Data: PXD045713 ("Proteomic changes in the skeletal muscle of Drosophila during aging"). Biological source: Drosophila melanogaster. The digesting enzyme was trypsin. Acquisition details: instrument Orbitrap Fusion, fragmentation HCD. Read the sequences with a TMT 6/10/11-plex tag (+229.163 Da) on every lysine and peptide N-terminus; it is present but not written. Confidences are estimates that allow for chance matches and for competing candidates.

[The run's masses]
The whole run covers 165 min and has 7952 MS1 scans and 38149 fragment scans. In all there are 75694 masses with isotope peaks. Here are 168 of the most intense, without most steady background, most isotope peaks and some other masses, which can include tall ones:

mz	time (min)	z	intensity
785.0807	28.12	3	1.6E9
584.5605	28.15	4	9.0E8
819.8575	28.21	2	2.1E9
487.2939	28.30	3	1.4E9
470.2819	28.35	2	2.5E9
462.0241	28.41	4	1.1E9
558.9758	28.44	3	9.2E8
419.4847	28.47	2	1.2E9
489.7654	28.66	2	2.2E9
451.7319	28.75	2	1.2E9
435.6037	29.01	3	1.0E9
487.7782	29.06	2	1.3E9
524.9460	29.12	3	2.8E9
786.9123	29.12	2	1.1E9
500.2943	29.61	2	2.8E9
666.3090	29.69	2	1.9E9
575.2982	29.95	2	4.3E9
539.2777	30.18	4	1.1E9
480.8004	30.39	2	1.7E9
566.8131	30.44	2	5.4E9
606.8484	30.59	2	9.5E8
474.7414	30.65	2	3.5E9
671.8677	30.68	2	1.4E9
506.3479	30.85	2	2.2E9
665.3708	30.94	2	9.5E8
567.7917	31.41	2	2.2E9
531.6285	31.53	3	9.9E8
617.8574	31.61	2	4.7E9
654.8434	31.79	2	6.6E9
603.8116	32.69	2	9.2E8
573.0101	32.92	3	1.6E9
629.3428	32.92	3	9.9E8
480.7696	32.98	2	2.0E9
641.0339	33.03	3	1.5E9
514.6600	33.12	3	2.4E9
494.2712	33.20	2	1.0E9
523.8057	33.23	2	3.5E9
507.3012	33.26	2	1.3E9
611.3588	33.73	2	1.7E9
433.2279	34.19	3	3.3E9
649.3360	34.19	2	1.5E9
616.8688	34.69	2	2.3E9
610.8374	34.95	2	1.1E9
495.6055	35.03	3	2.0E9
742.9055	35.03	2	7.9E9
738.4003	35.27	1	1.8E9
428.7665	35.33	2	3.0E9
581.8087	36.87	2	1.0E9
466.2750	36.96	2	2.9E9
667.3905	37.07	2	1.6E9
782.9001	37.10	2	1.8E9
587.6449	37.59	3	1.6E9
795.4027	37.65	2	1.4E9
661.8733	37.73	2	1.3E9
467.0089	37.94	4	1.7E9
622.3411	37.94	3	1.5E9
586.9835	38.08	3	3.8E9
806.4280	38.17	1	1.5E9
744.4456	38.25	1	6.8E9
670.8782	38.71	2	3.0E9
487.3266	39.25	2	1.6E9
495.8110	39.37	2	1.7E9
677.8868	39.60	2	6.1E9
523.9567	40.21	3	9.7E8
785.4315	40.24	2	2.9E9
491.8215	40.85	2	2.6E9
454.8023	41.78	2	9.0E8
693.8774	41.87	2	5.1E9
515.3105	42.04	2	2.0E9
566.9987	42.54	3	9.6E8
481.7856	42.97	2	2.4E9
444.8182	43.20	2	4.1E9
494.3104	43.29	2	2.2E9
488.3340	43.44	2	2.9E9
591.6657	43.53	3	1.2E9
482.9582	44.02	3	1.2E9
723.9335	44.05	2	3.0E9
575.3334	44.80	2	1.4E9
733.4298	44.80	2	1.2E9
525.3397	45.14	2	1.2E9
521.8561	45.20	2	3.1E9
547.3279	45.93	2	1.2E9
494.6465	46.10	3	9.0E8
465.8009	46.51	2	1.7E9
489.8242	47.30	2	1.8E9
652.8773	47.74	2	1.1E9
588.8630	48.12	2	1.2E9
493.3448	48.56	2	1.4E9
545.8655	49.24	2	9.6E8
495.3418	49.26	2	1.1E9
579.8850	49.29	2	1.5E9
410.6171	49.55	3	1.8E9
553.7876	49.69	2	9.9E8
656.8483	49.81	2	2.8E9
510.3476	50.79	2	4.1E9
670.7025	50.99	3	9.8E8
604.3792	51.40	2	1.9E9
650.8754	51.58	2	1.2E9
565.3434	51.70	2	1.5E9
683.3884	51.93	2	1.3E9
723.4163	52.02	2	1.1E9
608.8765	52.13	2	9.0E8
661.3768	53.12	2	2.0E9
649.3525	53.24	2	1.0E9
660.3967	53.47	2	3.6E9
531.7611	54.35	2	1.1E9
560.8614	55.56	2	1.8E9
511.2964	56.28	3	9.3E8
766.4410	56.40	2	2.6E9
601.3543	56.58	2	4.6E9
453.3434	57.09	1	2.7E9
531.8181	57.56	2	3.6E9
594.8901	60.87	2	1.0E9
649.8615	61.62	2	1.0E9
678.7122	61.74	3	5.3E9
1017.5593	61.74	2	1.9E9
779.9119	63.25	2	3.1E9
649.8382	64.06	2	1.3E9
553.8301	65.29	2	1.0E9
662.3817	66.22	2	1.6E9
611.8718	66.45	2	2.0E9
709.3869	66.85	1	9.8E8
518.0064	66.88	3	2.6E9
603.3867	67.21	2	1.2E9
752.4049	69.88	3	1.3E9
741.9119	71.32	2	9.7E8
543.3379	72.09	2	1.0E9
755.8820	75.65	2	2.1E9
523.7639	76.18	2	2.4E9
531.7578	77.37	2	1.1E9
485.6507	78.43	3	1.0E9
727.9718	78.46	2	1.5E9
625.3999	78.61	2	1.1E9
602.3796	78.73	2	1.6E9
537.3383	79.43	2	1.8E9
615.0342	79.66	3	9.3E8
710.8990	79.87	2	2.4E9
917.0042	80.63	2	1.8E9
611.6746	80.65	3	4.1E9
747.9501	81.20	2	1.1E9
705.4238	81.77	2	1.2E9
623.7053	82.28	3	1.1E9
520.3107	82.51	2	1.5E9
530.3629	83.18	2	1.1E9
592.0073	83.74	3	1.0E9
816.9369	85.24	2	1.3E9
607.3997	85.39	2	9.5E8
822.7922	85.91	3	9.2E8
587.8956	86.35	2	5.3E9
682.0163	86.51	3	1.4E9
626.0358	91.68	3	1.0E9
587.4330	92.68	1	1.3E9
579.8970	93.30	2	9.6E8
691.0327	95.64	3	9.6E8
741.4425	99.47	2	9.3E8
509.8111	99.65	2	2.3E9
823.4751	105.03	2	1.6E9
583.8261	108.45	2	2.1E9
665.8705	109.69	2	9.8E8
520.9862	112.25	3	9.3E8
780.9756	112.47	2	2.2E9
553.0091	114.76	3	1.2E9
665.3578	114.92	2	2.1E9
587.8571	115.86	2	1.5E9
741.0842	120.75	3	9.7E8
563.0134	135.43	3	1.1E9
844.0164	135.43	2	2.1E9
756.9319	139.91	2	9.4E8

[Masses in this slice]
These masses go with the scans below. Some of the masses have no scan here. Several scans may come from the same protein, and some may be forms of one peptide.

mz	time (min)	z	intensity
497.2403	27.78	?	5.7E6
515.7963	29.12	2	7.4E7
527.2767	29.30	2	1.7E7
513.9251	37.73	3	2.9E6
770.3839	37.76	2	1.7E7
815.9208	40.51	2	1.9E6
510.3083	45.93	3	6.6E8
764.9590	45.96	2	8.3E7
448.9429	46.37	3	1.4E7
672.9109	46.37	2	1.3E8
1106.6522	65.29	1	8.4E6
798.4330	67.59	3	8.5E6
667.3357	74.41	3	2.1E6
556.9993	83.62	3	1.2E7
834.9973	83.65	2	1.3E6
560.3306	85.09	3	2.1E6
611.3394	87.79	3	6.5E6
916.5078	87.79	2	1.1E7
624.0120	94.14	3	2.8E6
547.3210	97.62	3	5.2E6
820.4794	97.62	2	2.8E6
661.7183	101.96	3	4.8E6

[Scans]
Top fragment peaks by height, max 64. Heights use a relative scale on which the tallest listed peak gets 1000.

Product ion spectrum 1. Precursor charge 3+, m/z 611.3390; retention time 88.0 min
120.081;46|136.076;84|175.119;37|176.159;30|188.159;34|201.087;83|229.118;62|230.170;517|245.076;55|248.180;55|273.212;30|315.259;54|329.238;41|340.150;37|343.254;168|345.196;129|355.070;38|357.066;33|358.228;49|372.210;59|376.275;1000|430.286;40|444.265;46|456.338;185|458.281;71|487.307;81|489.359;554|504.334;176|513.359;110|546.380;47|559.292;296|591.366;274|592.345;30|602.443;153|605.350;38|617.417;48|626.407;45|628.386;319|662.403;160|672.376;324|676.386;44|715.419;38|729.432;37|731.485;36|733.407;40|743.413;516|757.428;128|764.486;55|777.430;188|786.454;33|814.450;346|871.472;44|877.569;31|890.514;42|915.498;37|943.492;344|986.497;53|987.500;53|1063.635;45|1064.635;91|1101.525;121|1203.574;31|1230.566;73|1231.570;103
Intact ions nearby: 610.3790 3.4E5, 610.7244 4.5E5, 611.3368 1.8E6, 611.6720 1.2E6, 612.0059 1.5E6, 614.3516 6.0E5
Ranking:
#1 LLGDENDDELLK 99%
Marked peaks:
m/z 230.170: intact tag
m/z 315.259: a1
m/z 343.254: b1
m/z 376.275: y1
m/z 456.338: b2
m/z 489.359: y2
m/z 513.359: b3
m/z 602.443: y3
m/z 628.386: b4
m/z 729.432: a5
m/z 731.485: y4
m/z 757.428: b5
m/z 871.472: b6
m/z 986.497: b7
m/z 987.500: b7 isotope
m/z 1101.525: b8
m/z 1230.566: b9
m/z 1231.570: b9 isotope

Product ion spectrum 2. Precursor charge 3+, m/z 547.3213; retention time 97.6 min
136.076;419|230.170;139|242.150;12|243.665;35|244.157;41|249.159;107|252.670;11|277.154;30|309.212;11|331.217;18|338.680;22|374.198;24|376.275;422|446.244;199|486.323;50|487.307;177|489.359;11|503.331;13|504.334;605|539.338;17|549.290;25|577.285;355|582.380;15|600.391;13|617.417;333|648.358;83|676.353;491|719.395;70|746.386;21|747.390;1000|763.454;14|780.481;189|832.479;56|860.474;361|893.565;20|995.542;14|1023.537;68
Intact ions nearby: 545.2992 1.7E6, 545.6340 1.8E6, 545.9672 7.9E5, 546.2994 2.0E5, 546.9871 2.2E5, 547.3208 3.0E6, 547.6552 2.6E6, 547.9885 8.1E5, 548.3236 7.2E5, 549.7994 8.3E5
Ranking:
#1 TDMVAIYLQK 99%
Marked peaks:
m/z 136.076: imm Y
m/z 230.170: intact tag
m/z 242.150: int(LQ)
m/z 244.157: y2-NH3++
m/z 249.159: int(IY-CO)
m/z 252.670: y2++
m/z 277.154: int(IY)
m/z 309.212: y3++
m/z 331.217: b1
m/z 376.275: y1
m/z 446.244: b2
m/z 486.323: y2-H2O
m/z 487.307: y2-NH3
m/z 504.334: y2
m/z 549.290: a3
m/z 577.285: b3
m/z 600.391: y3-NH3
m/z 617.417: y3
m/z 648.358: a4
m/z 676.353: b4
m/z 719.395: a5
m/z 747.390: b5
m/z 763.454: y4-NH3
m/z 780.481: y4
m/z 832.479: a6
m/z 860.474: b6
m/z 893.565: y5
m/z 995.542: a7
m/z 1023.537: b7

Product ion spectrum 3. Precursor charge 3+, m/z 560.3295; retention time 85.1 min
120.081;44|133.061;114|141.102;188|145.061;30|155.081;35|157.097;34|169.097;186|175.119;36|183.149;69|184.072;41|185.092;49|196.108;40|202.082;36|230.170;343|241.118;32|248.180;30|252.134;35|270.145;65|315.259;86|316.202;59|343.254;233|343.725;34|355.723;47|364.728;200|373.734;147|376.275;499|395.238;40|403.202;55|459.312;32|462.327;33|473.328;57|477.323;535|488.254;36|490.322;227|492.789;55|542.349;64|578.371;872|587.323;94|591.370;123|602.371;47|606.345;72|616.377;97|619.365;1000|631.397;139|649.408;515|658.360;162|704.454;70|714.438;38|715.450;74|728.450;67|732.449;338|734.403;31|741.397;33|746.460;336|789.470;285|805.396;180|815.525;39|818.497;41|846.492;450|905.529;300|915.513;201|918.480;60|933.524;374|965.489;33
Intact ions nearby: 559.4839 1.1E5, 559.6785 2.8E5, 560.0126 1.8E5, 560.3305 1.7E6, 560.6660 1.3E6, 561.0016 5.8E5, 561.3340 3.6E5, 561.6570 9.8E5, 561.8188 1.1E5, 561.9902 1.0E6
Ranking:
#1 LFEIGGSPATTK 99%
Marked peaks:
m/z 120.081: imm F
m/z 141.102: int(PA-CO)
m/z 145.061: int(GS)
m/z 157.097: int(SP-CO)
m/z 169.097: int(PA)
m/z 184.072: int(GGS-H2O)
m/z 185.092: int(SP)
m/z 202.082: int(GGS)
m/z 230.170: intact tag
m/z 252.134: int(PAT-H2O)
m/z 270.145: int(PAT)
m/z 315.259: a1
m/z 316.202: y4-H2O++
m/z 343.254: b1
m/z 364.728: y5-H2O++
m/z 373.734: y5++
m/z 376.275: y1
m/z 459.312: y2-H2O
m/z 462.327: a2
m/z 477.323: y2
m/z 490.322: b2
m/z 578.371: y3
m/z 591.370: a3
m/z 619.365: b3
m/z 631.397: y4-H2O
m/z 649.408: y4
m/z 704.454: a4
m/z 714.438: b4-H2O
m/z 728.450: y5-H2O
m/z 732.449: b4
m/z 746.460: y5
m/z 789.470: b5
m/z 818.497: a6
m/z 846.492: b6
m/z 905.529: a7
m/z 915.513: b7-H2O
m/z 933.524: b7

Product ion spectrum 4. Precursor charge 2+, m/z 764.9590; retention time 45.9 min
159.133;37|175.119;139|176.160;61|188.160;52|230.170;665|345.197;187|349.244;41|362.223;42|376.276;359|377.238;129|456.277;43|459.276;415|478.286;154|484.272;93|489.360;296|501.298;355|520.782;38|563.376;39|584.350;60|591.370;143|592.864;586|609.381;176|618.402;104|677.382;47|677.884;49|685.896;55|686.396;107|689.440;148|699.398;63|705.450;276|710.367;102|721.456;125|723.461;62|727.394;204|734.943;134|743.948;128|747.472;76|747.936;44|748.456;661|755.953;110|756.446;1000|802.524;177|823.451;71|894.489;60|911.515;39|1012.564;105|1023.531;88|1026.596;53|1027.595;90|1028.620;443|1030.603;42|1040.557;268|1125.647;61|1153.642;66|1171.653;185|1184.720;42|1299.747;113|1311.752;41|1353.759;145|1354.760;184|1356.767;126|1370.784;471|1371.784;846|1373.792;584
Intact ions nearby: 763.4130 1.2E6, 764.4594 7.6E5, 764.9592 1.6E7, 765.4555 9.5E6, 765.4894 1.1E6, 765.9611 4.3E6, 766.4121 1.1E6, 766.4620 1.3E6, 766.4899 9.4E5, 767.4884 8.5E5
Ranking:
#1 DRPEIAELK 99%
Marked peaks:
m/z 230.170: intact tag
m/z 345.197: b1
m/z 376.276: y1
m/z 484.272: b2-NH3
m/z 489.360: y2
m/z 501.298: b2
m/z 520.782: b7++
m/z 584.350: y8-NH3++
m/z 592.864: y8++
m/z 618.402: y3
m/z 689.440: y4
m/z 699.398: a4
m/z 710.367: b4-NH3
m/z 727.394: b4
m/z 755.953: precursor-H2O++
m/z 756.446: precursor-NH3++
m/z 802.524: y5
m/z 823.451: b5-NH3
m/z 894.489: b6-NH3
m/z 911.515: b6
m/z 1012.564: a7
m/z 1023.531: b7-NH3
m/z 1028.620: y7
m/z 1040.557: b7
m/z 1125.647: a8
m/z 1153.642: b8
m/z 1184.720: y8

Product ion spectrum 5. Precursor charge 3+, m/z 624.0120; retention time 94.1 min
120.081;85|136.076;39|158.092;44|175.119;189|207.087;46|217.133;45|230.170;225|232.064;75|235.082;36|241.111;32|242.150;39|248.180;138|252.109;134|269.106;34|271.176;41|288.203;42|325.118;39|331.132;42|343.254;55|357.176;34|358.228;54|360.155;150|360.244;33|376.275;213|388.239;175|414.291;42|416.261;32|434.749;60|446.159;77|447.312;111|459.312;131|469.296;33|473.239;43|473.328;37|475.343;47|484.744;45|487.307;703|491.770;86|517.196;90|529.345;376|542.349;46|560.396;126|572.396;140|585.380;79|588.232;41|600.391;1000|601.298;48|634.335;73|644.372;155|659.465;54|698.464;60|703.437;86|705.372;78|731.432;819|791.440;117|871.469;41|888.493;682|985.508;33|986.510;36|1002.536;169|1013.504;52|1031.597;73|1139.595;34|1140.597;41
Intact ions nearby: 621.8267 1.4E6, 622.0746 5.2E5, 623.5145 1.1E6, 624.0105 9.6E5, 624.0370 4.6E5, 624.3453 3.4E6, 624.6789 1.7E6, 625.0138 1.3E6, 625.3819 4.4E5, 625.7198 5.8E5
Ranking:
#1 GTVIMHNPFDLQLR 99%
Marked peaks:
m/z 120.081: imm F
m/z 158.092: y1-NH3
m/z 175.119: y1
m/z 230.170: intact tag
m/z 241.111: int(MH-CO)
m/z 242.150: int(LQ)
m/z 252.109: int(HN)
m/z 269.106: int(MH)
m/z 271.176: y2-NH3
m/z 288.203: y2
m/z 357.176: int(DLQ)
m/z 360.155: int(PFD)
m/z 360.244: a2
m/z 388.239: b2
m/z 416.261: y3
m/z 434.749: b6++
m/z 459.312: a3
m/z 469.296: b3-H2O
m/z 473.239: int(PFDL)
m/z 487.307: b3
m/z 491.770: b7++
m/z 529.345: y4
m/z 572.396: a4
m/z 600.391: b4
m/z 601.298: int(PFDLQ)
m/z 644.372: y5
m/z 703.437: a5
m/z 731.432: b5
m/z 791.440: y6
m/z 871.469: y7-NH3
m/z 888.493: y7
m/z 985.508: y8-NH3
m/z 986.510: y8-NH3 isotope
m/z 1002.536: y8
m/z 1139.595: y9
m/z 1140.597: y9 isotope

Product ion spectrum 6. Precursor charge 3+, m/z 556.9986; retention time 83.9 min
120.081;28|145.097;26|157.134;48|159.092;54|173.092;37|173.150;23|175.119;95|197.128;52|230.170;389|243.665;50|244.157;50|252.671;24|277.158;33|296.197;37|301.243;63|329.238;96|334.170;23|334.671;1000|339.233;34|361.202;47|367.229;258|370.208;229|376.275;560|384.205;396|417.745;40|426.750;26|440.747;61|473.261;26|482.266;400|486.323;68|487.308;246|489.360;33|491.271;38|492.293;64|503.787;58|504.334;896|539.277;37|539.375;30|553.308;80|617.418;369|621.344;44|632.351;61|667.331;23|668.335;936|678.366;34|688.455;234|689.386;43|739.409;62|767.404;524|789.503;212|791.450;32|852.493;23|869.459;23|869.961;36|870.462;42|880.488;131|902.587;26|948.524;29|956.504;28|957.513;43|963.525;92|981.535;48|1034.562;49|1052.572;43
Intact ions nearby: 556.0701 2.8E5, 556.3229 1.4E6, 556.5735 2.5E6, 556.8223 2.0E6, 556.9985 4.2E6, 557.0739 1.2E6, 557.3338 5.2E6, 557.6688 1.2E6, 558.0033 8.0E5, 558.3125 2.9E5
Ranking:
#1 HWDVLTAIQK 99%
Marked peaks:
m/z 145.097: int(TA-CO)
m/z 159.092: imm W
m/z 173.092: int(TA)
m/z 230.170: intact tag
m/z 244.157: y2-NH3++
m/z 252.671: y2++
m/z 277.158: b2++
m/z 334.671: b3++
m/z 339.233: a1
m/z 367.229: b1
m/z 376.275: y1
m/z 384.205: b4++
m/z 440.747: b5++
m/z 482.266: b6-H2O++
m/z 486.323: y2-H2O
m/z 487.308: y2-NH3
m/z 491.271: b6++
m/z 504.334: y2
m/z 553.308: b2
m/z 617.418: y3
m/z 668.335: b3
m/z 688.455: y4
m/z 739.409: a4
m/z 767.404: b4
m/z 789.503: y5
m/z 852.493: a5
m/z 880.488: b5
m/z 902.587: y6
m/z 963.525: b6-H2O
m/z 981.535: b6
m/z 1034.562: b7-H2O
m/z 1052.572: b7

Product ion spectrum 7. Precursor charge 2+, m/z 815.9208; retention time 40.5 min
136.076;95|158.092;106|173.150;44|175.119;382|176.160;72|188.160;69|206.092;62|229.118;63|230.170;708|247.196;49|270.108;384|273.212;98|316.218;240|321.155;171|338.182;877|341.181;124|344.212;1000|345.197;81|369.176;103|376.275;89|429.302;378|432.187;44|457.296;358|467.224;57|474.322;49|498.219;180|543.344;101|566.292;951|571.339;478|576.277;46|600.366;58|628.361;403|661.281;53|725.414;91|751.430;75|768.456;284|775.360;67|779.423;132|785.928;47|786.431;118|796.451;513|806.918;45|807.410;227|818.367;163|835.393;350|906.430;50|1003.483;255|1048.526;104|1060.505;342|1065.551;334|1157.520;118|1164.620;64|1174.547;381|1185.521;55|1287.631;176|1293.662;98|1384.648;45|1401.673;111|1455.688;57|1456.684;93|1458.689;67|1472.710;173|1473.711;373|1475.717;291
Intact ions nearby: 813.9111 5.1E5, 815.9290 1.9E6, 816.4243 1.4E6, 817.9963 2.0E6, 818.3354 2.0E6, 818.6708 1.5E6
Ranking:
#1 NINGPAPGDVEYR 99%
Marked peaks:
m/z 136.076: imm Y
m/z 158.092: y1-NH3
m/z 175.119: y1
m/z 229.118: int(VE)
m/z 230.170: intact tag
m/z 270.108: int(PGD)
m/z 316.218: a1
m/z 321.155: y2-NH3
m/z 338.182: y2
m/z 344.212: b1
m/z 369.176: int(PGDV)
m/z 429.302: a2
m/z 457.296: b2
m/z 467.224: y3
m/z 498.219: int(PGDVE)
m/z 543.344: a3
m/z 566.292: y4
m/z 571.339: b3
m/z 600.366: a4
m/z 628.361: b4
m/z 661.281: int(PGDVEY)
m/z 725.414: b5
m/z 768.456: a6
m/z 779.423: b6-NH3
m/z 796.451: b6
m/z 806.918: precursor-H2O++
m/z 807.410: precursor-NH3++
m/z 818.367: y7-NH3
m/z 835.393: y7
m/z 906.430: y8
m/z 1003.483: y9
m/z 1048.526: b9-NH3
m/z 1060.505: y10
m/z 1065.551: b9
m/z 1157.520: y11-NH3
m/z 1164.620: b10
m/z 1174.547: y11
m/z 1287.631: y12
m/z 1293.662: b11

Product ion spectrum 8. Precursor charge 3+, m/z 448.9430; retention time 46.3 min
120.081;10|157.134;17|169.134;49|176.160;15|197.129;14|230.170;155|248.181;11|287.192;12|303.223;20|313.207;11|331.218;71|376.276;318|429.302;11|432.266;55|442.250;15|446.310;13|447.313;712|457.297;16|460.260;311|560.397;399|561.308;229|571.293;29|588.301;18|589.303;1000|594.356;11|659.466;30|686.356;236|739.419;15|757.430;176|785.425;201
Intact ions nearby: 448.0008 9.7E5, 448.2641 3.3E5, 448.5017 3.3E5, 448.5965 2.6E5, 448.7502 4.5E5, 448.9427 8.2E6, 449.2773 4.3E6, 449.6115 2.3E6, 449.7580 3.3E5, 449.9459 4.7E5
Ranking:
#1 TEEPVIAK 99%
Marked peaks:
m/z 169.134: int(PV-CO)
m/z 197.129: int(PV)
m/z 230.170: intact tag
m/z 303.223: a1
m/z 331.218: b1
m/z 376.276: y1
m/z 429.302: y2-H2O
m/z 432.266: a2
m/z 442.250: b2-H2O
m/z 447.313: y2
m/z 460.260: b2
m/z 560.397: y3
m/z 561.308: a3
m/z 571.293: b3-H2O
m/z 589.303: b3
m/z 659.466: y4
m/z 686.356: b4
m/z 757.430: a5
m/z 785.425: b5

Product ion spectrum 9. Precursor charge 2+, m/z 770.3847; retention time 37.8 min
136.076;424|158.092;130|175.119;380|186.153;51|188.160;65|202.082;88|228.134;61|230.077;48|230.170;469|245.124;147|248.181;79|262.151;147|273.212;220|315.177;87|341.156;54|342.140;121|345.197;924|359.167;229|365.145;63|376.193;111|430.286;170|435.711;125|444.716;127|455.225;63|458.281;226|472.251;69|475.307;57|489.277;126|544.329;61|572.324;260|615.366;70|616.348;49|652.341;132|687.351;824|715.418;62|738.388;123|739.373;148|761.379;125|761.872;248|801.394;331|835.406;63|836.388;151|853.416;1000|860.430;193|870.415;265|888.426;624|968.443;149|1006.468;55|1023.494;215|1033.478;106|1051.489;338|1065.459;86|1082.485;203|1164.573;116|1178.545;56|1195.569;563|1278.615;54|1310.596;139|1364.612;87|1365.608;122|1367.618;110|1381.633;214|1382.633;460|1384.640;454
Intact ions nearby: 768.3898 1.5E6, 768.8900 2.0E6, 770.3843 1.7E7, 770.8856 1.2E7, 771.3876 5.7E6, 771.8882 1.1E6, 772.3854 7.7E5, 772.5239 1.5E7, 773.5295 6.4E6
Ranking:
#1 DLNDNSYLNSR 99%
Marked peaks:
m/z 136.076: imm Y
m/z 158.092: y1-NH3
m/z 175.119: y1
m/z 202.082: int(NS)
m/z 228.134: int(LN)
m/z 230.077: int(ND)
m/z 230.170: intact tag
m/z 245.124: y2-NH3
m/z 262.151: y2
m/z 345.197: b1
m/z 359.167: y3-NH3
m/z 365.145: int(NSY)
m/z 376.193: y3
m/z 430.286: a2
m/z 458.281: b2
m/z 472.251: y4-NH3
m/z 489.277: y4
m/z 544.329: a3
m/z 572.324: b3
m/z 652.341: y5
m/z 687.351: b4
m/z 739.373: y6
m/z 761.379: precursor-H2O++
m/z 761.872: precursor-NH3++
m/z 801.394: b5
m/z 835.406: y7-H2O
m/z 836.388: y7-NH3
m/z 853.416: y7
m/z 860.430: a6
m/z 870.415: b6-H2O
m/z 888.426: b6
m/z 968.443: y8
m/z 1023.494: a7
m/z 1033.478: b7-H2O
m/z 1051.489: b7
m/z 1065.459: y9-NH3
m/z 1082.485: y9
m/z 1164.573: b8
m/z 1178.545: y10-NH3
m/z 1195.569: y10
m/z 1278.615: b9

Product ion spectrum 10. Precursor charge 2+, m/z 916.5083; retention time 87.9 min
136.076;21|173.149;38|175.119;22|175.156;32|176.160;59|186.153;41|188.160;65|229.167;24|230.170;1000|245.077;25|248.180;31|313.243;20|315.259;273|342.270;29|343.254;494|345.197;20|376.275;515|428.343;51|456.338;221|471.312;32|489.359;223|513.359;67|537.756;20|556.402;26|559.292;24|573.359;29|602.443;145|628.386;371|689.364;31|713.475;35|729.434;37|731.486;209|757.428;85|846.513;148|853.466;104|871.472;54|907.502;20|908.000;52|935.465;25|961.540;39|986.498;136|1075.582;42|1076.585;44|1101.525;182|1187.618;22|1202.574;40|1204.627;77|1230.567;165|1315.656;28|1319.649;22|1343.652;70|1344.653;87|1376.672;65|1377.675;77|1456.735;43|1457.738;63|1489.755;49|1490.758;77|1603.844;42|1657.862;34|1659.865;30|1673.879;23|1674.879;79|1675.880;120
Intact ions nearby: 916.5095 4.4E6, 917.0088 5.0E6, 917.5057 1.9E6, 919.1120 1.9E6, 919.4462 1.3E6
The same neutral mass as scan 1, at another charge and at about the same time. Recurring here: scan 1's b6, b7, b8, b9, y1, y2, y3 and y4.
Ranking:
#1 LLGDENDDELLK 99%
Marked peaks:
m/z 230.170: intact tag
m/z 245.077: int(DE)
m/z 315.259: a1
m/z 343.254: b1
m/z 376.275: y1
m/z 428.343: a2
m/z 456.338: b2
m/z 489.359: y2
m/z 513.359: b3
m/z 602.443: y3
m/z 628.386: b4
m/z 713.475: y4-H2O
m/z 729.434: a5
m/z 731.486: y4
m/z 757.428: b5
m/z 846.513: y5
m/z 853.466: b6-H2O
m/z 871.472: b6
m/z 907.502: precursor-H2O++
m/z 908.000: precursor-NH3++
m/z 961.540: y6
m/z 986.498: b7
m/z 1075.582: y7
m/z 1076.585: y7 isotope
m/z 1101.525: b8
m/z 1202.574: a9
m/z 1204.627: y8
m/z 1230.567: b9
m/z 1315.656: a10
m/z 1319.649: y9
m/z 1343.652: b10
m/z 1344.653: b10 isotope
m/z 1376.672: y10
m/z 1377.675: y10 isotope
m/z 1456.735: b11
m/z 1457.738: b11 isotope
m/z 1489.755: y11
m/z 1490.758: y11 isotope

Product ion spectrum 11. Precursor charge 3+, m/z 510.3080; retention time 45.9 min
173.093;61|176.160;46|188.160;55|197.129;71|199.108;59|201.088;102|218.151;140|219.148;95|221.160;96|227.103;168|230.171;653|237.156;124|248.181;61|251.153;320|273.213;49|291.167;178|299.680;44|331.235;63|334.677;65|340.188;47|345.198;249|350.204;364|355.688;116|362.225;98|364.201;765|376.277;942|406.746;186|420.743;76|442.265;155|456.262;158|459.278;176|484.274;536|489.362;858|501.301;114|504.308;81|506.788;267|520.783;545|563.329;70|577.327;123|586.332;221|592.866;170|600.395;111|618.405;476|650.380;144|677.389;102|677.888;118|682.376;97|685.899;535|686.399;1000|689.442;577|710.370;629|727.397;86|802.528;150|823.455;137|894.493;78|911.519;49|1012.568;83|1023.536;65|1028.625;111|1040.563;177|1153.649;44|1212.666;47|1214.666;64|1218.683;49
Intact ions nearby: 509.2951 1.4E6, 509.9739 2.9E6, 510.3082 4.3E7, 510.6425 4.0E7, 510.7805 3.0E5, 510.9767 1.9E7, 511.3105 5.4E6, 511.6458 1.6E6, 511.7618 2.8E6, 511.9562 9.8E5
Same neutral mass as scan 4, in a different charge state and at about the same time. Recurring here: scan 4's b8, y1, y2, y3, y4, y5, y7 and y8++.
Ranking:
#1 DRPEIAELK 99%
Marked peaks:
m/z 173.093: int(AE-CO)
m/z 199.108: int(PE-CO)
m/z 201.088: int(AE)
m/z 227.103: int(PE)
m/z 230.171: intact tag
m/z 251.153: b2++
m/z 291.167: b3-NH3++
m/z 299.680: b3++
m/z 340.188: int(PEI)
m/z 345.198: b1
m/z 355.688: b4-NH3++
m/z 364.201: b4++
m/z 376.277: y1
m/z 420.743: b5++
m/z 456.262: b6++
m/z 484.274: b2-NH3
m/z 489.362: y2
m/z 501.301: b2
m/z 504.308: precursor-H2O+++
m/z 520.783: b7++
m/z 577.327: b8++
m/z 592.866: y8++
m/z 600.395: y3-H2O
m/z 618.405: y3
m/z 689.442: y4
m/z 710.370: b4-NH3
m/z 727.397: b4
m/z 802.528: y5
m/z 823.455: b5-NH3
m/z 894.493: b6-NH3
m/z 911.519: b6
m/z 1012.568: a7
m/z 1023.536: b7-NH3
m/z 1028.625: y7
m/z 1040.563: b7
m/z 1153.649: b8

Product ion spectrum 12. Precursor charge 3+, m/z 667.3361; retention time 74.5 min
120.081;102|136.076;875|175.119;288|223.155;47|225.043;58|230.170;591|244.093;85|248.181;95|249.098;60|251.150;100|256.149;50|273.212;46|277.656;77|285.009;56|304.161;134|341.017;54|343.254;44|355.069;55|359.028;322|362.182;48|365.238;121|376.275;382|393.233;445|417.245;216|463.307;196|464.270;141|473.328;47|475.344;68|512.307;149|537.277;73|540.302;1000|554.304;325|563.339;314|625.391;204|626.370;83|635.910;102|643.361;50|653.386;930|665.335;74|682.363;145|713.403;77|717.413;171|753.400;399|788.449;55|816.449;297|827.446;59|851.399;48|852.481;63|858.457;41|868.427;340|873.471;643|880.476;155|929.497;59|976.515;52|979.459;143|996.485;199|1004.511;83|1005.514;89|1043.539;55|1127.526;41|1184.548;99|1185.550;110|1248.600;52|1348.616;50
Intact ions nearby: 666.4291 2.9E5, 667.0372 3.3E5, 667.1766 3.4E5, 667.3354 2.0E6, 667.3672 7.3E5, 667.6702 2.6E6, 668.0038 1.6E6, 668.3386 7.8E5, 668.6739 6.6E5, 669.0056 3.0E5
Ranking:
#1 YFIYGMQDAQHLER 99%
Marked peaks:
m/z 120.081: imm F
m/z 136.076: imm Y
m/z 175.119: y1
m/z 223.155: int(HL-CO)
m/z 230.170: intact tag
m/z 244.093: int(QD)
m/z 251.150: int(HL)
m/z 277.656: y4++
m/z 304.161: y2
m/z 365.238: a1
m/z 393.233: b1
m/z 417.245: y3
m/z 512.307: a2
m/z 537.277: y4-NH3
m/z 540.302: b2
m/z 554.304: y4
m/z 625.391: a3
m/z 653.386: b3
m/z 665.335: y5-NH3
m/z 682.363: y5
m/z 753.400: y6
m/z 788.449: a4
m/z 816.449: b4
m/z 851.399: y7-NH3
m/z 868.427: y7
m/z 873.471: b5
m/z 976.515: a6
m/z 979.459: y8-NH3
m/z 996.485: y8
m/z 1004.511: b6
m/z 1005.514: b6 isotope
m/z 1127.526: y9
m/z 1184.548: y10
m/z 1185.550: y10 isotope
Looks chimeric with: YAVPGYYMNSYSK/3 at m/z 667.68, with y1 376.275, y2 463.307, b2 464.270, b3 563.339, y3 626.370, y4 713.403, b5 717.413, y5 827.446, b6 880.476, b7 1043.539

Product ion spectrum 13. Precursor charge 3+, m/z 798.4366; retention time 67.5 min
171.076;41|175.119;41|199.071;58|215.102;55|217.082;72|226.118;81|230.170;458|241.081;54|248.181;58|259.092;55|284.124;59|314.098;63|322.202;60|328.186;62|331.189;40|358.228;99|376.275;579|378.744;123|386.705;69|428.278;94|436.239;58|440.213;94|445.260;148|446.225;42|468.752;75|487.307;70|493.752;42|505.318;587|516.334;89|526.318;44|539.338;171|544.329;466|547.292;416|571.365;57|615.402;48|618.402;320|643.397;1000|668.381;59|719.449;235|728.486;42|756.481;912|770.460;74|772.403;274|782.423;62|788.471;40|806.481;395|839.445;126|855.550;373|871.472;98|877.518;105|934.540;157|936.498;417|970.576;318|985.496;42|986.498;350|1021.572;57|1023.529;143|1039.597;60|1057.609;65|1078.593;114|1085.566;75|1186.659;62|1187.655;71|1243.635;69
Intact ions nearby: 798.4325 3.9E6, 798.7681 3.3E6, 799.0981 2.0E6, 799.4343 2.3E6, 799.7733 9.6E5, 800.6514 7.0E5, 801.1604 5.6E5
Ranking:
#1 QSVVLVDSEEGSGASTLEK 90%
Marked peaks:
m/z 199.071: int(SE-H2O)
m/z 215.102: int(VD)
m/z 217.082: int(SE)
m/z 230.170: intact tag
m/z 241.081: int(EE-H2O)
m/z 259.092: int(EE)
m/z 328.186: int(LVD)
m/z 358.228: b1
m/z 376.275: y1
m/z 445.260: b2
m/z 487.307: y2-H2O
m/z 505.318: y2
m/z 516.334: a3
m/z 526.318: b3-H2O
m/z 544.329: b3
m/z 615.402: a4
m/z 618.402: y3
m/z 643.397: b4
m/z 719.449: y4
m/z 728.486: a5
m/z 756.481: b5
m/z 788.471: y5-H2O
m/z 806.481: y5
m/z 855.550: b6
m/z 877.518: y6
m/z 934.540: y7
m/z 970.576: b7
m/z 1021.572: y8
m/z 1039.597: b8-H2O
m/z 1057.609: b8
m/z 1078.593: y9
m/z 1186.659: b9
m/z 1187.655: b9 isotope

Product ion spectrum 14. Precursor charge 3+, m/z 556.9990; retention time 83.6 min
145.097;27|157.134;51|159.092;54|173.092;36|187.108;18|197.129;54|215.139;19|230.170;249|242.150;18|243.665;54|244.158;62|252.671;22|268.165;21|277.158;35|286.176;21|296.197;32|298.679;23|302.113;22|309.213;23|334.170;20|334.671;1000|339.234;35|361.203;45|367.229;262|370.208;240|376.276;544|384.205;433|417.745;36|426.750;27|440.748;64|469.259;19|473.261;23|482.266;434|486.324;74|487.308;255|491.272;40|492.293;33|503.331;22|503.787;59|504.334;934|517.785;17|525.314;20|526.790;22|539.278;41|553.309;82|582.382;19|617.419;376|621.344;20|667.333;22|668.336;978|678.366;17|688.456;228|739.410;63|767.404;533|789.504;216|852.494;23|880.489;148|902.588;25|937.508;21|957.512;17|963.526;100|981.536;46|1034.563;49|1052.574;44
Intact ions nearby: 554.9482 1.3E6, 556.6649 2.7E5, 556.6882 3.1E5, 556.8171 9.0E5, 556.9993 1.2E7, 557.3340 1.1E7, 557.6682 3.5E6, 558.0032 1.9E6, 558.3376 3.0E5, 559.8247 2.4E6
Same precursor as scan 6 and at about the same time. Recurring here: that scan's b7, y1, y2, y2++, y3, y4, y5 and y6.
Ranking:
#1 HWDVLTAIQK 99%
Marked peaks:
m/z 145.097: int(TA-CO)
m/z 159.092: imm W
m/z 173.092: int(TA)
m/z 197.129: int(LT-H2O)
m/z 215.139: int(LT)
m/z 230.170: intact tag
m/z 242.150: int(IQ)
m/z 244.158: y2-NH3++
m/z 252.671: y2++
m/z 268.165: int(LTA-H2O)
m/z 277.158: b2++
m/z 286.176: int(LTA)
m/z 302.113: int(WD)
m/z 309.213: y3++
m/z 334.671: b3++
m/z 339.234: a1
m/z 367.229: b1
m/z 376.276: y1
m/z 384.205: b4++
m/z 440.748: b5++
m/z 482.266: b6-H2O++
m/z 486.324: y2-H2O
m/z 487.308: y2-NH3
m/z 491.272: b6++
m/z 504.334: y2
m/z 517.785: b7-H2O++
m/z 525.314: a2
m/z 526.790: b7++
m/z 553.309: b2
m/z 617.419: y3
m/z 668.336: b3
m/z 688.456: y4
m/z 739.410: a4
m/z 767.404: b4
m/z 789.504: y5
m/z 852.494: a5
m/z 880.489: b5
m/z 902.588: y6
m/z 963.526: b6-H2O
m/z 981.536: b6
m/z 1034.563: b7-H2O
m/z 1052.574: b7

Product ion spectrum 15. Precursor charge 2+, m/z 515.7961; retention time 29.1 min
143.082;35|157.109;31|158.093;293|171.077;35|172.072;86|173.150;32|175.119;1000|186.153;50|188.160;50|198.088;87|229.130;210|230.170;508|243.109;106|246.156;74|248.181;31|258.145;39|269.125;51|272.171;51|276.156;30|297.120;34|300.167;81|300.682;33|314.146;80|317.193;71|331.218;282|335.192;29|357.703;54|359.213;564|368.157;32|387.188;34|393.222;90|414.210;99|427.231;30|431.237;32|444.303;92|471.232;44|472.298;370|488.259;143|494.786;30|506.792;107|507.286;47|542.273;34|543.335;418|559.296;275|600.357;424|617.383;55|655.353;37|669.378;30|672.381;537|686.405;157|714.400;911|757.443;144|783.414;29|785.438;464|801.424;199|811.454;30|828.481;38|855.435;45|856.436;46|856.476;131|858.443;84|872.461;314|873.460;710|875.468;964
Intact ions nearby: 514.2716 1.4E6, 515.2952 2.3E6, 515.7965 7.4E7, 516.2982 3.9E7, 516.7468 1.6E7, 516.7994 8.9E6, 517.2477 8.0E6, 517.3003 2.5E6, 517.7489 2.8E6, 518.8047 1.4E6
Ranking:
#1 ELQNAAR 60%
#2 anything else 40%
Marked peaks:
m/z 143.082: int(AA)
m/z 157.109: y1-H2O
m/z 158.093: y1-NH3
m/z 175.119: y1
m/z 229.130: y2-NH3
m/z 230.170: intact tag
m/z 243.109: int(QN)
m/z 246.156: y2
m/z 300.167: y3-NH3
m/z 314.146: int(QNA)
m/z 317.193: y3
m/z 331.218: a1
m/z 359.213: b1
m/z 414.210: y4-NH3
m/z 427.231: int(LQNA)
m/z 431.237: y4
m/z 444.303: a2
m/z 472.298: b2
m/z 506.792: precursor-H2O++
m/z 507.286: precursor-NH3++
m/z 542.273: y5-NH3
m/z 559.296: y5
m/z 600.357: b3
m/z 655.353: y6-NH3
m/z 672.381: y6
m/z 686.405: a4
m/z 714.400: b4
m/z 757.443: a5
m/z 785.438: b5
m/z 828.481: a6
m/z 856.476: b6

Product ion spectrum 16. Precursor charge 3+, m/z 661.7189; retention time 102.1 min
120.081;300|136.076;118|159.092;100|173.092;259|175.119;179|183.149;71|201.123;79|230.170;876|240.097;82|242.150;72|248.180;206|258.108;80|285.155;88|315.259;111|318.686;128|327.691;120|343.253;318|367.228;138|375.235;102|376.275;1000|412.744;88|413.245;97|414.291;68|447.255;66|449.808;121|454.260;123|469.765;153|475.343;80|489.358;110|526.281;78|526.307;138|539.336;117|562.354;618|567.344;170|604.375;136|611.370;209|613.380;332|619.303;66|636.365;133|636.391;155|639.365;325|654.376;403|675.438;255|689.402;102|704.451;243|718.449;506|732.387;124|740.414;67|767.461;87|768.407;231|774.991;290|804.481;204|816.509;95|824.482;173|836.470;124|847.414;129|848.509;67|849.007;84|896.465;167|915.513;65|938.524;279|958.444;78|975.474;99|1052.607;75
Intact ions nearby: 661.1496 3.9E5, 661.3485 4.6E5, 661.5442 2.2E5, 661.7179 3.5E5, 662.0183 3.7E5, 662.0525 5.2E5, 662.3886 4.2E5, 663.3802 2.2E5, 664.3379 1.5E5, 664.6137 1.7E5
Ranking:
#1 HSLSIGNLQELWK 99%
Marked peaks:
m/z 159.092: imm W
m/z 230.170: intact tag
m/z 285.155: int(IGN)
m/z 318.686: b4-H2O++
m/z 327.691: b4++
m/z 367.228: b1
m/z 376.275: y1
m/z 412.744: b6++
m/z 454.260: b2
m/z 469.765: b7++
m/z 526.307: b8++
m/z 562.354: y2
m/z 567.344: b3
m/z 636.365: b4-H2O
m/z 654.376: b4
m/z 675.438: y3
m/z 767.461: b5
m/z 804.481: y4
m/z 824.482: b6
m/z 915.513: y5-NH3
m/z 938.524: b7

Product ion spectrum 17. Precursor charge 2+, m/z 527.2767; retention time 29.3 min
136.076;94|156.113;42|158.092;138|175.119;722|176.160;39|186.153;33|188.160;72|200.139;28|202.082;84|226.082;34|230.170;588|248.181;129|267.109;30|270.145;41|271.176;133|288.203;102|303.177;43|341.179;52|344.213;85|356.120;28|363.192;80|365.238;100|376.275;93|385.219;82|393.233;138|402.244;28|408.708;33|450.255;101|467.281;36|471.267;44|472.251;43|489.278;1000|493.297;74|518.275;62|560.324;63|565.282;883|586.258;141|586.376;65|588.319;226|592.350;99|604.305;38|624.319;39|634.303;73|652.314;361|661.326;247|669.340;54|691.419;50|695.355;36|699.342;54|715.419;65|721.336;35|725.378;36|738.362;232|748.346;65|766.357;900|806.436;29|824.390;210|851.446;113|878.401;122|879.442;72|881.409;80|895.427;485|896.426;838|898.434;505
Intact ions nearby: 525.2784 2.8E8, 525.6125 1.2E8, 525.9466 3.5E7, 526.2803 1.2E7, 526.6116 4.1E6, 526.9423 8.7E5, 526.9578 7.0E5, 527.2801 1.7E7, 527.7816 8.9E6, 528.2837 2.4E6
Ranking:
#1 YGDSNIR 90%
Marked peaks:
m/z 136.076: imm Y
m/z 158.092: y1-NH3
m/z 175.119: y1
m/z 202.082: int(SN)
m/z 230.170: intact tag
m/z 271.176: y2-NH3
m/z 288.203: y2
m/z 365.238: a1
m/z 385.219: y3-NH3
m/z 393.233: b1
m/z 402.244: y3
m/z 450.255: b2
m/z 471.267: y4-H2O
m/z 472.251: y4-NH3
m/z 489.278: y4
m/z 518.275: precursor-H2O++
m/z 565.282: b3
m/z 604.305: y5
m/z 624.319: a4
m/z 634.303: b4-H2O
m/z 652.314: b4
m/z 661.326: y6
m/z 738.362: a5
m/z 748.346: b5-H2O
m/z 766.357: b5
m/z 851.446: a6
m/z 879.442: b6

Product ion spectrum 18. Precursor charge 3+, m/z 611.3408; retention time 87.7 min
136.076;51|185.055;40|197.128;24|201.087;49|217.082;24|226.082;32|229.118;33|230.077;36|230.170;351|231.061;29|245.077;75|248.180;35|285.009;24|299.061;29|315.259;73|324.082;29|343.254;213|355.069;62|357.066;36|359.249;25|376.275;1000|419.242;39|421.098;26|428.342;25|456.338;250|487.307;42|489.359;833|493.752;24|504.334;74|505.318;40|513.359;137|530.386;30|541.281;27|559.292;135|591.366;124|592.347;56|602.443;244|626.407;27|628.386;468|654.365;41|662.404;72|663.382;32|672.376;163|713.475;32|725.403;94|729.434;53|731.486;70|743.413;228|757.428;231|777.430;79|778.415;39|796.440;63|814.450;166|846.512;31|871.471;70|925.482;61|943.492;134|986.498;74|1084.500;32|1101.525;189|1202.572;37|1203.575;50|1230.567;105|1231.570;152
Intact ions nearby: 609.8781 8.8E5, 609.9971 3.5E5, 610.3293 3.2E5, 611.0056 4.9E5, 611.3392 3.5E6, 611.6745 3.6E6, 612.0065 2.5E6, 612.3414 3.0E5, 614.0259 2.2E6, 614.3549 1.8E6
Same neutral mass as scan 10, in a different charge state and at about the same time. The peaks in common include scan 10's b7, b8, b9, y1, y2, y3, y4 and y5.
Ranking:
#1 LLGDENDDELLK 99%
Marked peaks:
m/z 217.082: int(DE-CO)
m/z 230.077: int(ND)
m/z 230.170: intact tag
m/z 231.061: int(DD)
m/z 245.077: int(DE)
m/z 315.259: a1
m/z 343.254: b1
m/z 359.249: y1-NH3
m/z 376.275: y1
m/z 428.342: a2
m/z 456.338: b2
m/z 489.359: y2
m/z 513.359: b3
m/z 602.443: y3
m/z 628.386: b4
m/z 713.475: y4-H2O
m/z 729.434: a5
m/z 731.486: y4
m/z 757.428: b5
m/z 846.512: y5
m/z 871.471: b6
m/z 986.498: b7
m/z 1084.500: b8-NH3
m/z 1101.525: b8
m/z 1202.572: a9
m/z 1203.575: a9 isotope
m/z 1230.567: b9
m/z 1231.570: b9 isotope

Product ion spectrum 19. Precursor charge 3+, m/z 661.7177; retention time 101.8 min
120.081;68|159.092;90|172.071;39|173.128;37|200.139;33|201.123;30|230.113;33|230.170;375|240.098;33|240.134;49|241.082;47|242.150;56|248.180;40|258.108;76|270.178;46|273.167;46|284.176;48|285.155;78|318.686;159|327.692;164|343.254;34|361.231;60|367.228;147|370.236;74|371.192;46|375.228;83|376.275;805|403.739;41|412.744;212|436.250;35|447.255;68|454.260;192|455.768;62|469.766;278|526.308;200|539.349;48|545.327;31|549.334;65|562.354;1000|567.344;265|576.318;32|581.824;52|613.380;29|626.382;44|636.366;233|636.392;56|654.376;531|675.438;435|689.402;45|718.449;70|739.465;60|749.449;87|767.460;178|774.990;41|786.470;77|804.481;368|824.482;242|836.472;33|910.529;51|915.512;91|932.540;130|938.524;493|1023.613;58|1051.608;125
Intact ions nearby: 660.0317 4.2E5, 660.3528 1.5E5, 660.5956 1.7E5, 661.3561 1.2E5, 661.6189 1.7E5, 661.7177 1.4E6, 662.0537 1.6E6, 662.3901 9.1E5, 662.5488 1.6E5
The same precursor as scan 16 and at about the same time. The peaks in common include that scan's b6++, b7, b7++, b8++, y1, y2, y3 and y4.
Ranking:
#1 HSLSIGNLQELWK 99%
Marked peaks:
m/z 159.092: imm W
m/z 172.071: int(GN)
m/z 173.128: int(SL-CO)
m/z 201.123: int(SL)
m/z 230.113: int(QE-CO)
m/z 230.170: intact tag
m/z 240.098: int(QE-H2O)
m/z 242.150: int(LQ)
m/z 258.108: int(QE)
m/z 273.167: y2-NH3++
m/z 284.176: b3++
m/z 285.155: int(IGN)
m/z 318.686: b4-H2O++
m/z 327.692: b4++
m/z 367.228: b1
m/z 371.192: int(LQE)
m/z 375.228: b5-H2O++
m/z 376.275: y1
m/z 403.739: b6-H2O++
m/z 412.744: b6++
m/z 436.250: b2-H2O
m/z 454.260: b2
m/z 469.766: b7++
m/z 526.308: b8++
m/z 539.349: a3
m/z 545.327: y2-NH3
m/z 549.334: b3-H2O
m/z 562.354: y2
m/z 567.344: b3
m/z 581.824: b9-NH3++
m/z 626.382: a4
m/z 636.366: b4-H2O
m/z 654.376: b4
m/z 675.438: y3
m/z 739.465: a5
m/z 749.449: b5-H2O
m/z 767.460: b5
m/z 786.470: y4-H2O
m/z 804.481: y4
m/z 824.482: b6
m/z 910.529: a7
m/z 915.512: y5-NH3
m/z 932.540: y5
m/z 938.524: b7
m/z 1023.613: a8
m/z 1051.608: b8

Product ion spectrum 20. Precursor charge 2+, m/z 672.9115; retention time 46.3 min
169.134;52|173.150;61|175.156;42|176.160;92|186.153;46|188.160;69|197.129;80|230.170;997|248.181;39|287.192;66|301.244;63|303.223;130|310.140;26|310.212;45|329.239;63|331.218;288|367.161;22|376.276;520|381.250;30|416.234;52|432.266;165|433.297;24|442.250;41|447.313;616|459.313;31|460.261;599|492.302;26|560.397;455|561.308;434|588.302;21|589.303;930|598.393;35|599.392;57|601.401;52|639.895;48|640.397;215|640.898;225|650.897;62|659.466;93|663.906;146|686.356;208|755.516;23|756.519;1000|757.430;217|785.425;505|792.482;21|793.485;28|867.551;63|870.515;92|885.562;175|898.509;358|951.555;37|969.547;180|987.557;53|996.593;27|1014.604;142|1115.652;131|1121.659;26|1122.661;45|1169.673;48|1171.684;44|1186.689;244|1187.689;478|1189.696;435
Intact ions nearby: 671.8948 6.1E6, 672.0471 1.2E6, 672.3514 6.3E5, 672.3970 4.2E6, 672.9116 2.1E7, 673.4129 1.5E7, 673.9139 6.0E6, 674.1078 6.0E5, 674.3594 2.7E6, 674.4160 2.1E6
The same neutral mass as scan 8, at another charge and at about the same time. Shared peaks include scan 8's b2, b3, b4, b5, y1, y2, y3 and y4.
Ranking:
#1 TEEPVIAK 99%
Marked peaks:
m/z 169.134: int(PV-CO)
m/z 197.129: int(PV)
m/z 230.170: intact tag
m/z 303.223: a1
m/z 310.212: int(PVI)
m/z 331.218: b1
m/z 376.276: y1
m/z 381.250: int(PVIA)
m/z 432.266: a2
m/z 442.250: b2-H2O
m/z 447.313: y2
m/z 460.261: b2
m/z 560.397: y3
m/z 561.308: a3
m/z 589.303: b3
m/z 659.466: y4
m/z 663.906: precursor-H2O++
m/z 686.356: b4
m/z 756.519: y5
m/z 757.430: a5
m/z 785.425: b5
m/z 867.551: y6-H2O
m/z 870.515: a6
m/z 885.562: y6
m/z 898.509: b6
m/z 969.547: b7
m/z 996.593: y7-H2O
m/z 1014.604: y7

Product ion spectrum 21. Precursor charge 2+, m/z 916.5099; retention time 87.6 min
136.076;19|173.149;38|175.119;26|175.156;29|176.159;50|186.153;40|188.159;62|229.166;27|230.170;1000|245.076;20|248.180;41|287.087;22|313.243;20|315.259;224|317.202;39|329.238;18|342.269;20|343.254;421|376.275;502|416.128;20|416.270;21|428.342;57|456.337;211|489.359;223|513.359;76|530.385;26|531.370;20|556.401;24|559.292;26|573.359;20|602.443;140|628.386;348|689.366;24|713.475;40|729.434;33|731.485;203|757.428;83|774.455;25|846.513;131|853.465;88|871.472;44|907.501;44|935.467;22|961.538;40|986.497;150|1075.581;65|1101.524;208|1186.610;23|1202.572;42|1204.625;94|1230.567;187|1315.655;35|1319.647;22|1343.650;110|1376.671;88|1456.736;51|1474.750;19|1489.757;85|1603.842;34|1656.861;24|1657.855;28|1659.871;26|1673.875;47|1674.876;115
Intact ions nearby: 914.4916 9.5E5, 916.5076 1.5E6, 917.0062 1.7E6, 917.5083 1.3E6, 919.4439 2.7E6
The same precursor as scan 10 and at about the same time. Recurring here: scan 10's y4, y5, y6, y7, y8, y9, y10 and y11.
Ranking:
#1 LLGDENDDELLK 99%
Marked peaks:
m/z 230.170: intact tag
m/z 245.076: int(DE)
m/z 315.259: a1
m/z 343.254: b1
m/z 376.275: y1
m/z 428.342: a2
m/z 456.337: b2
m/z 489.359: y2
m/z 513.359: b3
m/z 602.443: y3
m/z 628.386: b4
m/z 713.475: y4-H2O
m/z 729.434: a5
m/z 731.485: y4
m/z 757.428: b5
m/z 846.513: y5
m/z 853.465: b6-H2O
m/z 871.472: b6
m/z 907.501: precursor-H2O++
m/z 961.538: y6
m/z 986.497: b7
m/z 1075.581: y7
m/z 1101.524: b8
m/z 1186.610: y8-H2O
m/z 1202.572: a9
m/z 1204.625: y8
m/z 1230.567: b9
m/z 1315.655: a10
m/z 1319.647: y9
m/z 1343.650: b10
m/z 1376.671: y10
m/z 1456.736: b11
m/z 1489.757: y11

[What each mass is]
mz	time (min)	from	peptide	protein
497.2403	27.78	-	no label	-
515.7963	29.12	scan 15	ELQNAAR (uncertain)	-
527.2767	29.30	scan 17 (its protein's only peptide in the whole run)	YGDSNIR	UBX domain-containing protein 4 (Q9Y114) (rests on one peptide)
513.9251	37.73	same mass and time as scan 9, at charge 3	DLNDNSYLNSR	RE40670p (Q5U190)
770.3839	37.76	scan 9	DLNDNSYLNSR	RE40670p (Q5U190)
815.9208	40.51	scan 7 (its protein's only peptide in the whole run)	NINGPAPGDVEYR	tud (rests on one peptide)
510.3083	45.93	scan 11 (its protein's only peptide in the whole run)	DRPEIAELK	Mecr (rests on one peptide)
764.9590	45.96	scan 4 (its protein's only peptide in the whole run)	DRPEIAELK	Mecr (rests on one peptide)
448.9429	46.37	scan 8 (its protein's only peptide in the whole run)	TEEPVIAK	Mpi (rests on one peptide)
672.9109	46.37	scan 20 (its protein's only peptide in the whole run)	TEEPVIAK	Mpi (rests on one peptide)
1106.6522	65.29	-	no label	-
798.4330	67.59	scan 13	QSVVLVDSEEGSGASTLEK	RE40670p (Q5U190)
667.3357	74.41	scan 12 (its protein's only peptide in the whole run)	YFIYGMQDAQHLER	Uncharacterized protein, isoform E (A0A0B4K760) (rests on one peptide)
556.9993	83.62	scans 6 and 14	HWDVLTAIQK	Calcyclin-binding protein (Q9W3Y3)
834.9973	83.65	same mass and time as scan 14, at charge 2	HWDVLTAIQK	Calcyclin-binding protein (Q9W3Y3)
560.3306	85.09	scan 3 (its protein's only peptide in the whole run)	LFEIGGSPATTK	CanA-14F (rests on one peptide)
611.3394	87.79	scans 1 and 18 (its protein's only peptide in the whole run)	LLGDENDDELLK	LD31448p (Q9VHC8) (rests on one peptide)
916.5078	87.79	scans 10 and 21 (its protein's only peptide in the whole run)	LLGDENDDELLK	LD31448p (Q9VHC8) (rests on one peptide)
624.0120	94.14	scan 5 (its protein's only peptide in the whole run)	GTVIMHNPFDLQLR	CheB42c (rests on one peptide)
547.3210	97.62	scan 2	TDMVAIYLQK	Calcyclin-binding protein (Q9W3Y3)
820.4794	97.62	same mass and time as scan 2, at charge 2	TDMVAIYLQK	Calcyclin-binding protein (Q9W3Y3)
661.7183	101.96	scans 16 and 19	HSLSIGNLQELWK	RE40670p (Q5U190)

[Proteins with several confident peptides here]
- Scans 2, 6 and 14: 2 peptides of Calcyclin-binding protein (Dmel\CG3226, Q9W3Y3). These scans cover residues 140-149 and 154-163 of its 230 residues.
- Scans 9, 13, 16 and 19: 3 peptides of RE40670p (Q5U190). These scans cover residues 47-59, 86-96 and 403-421 of its 686 residues.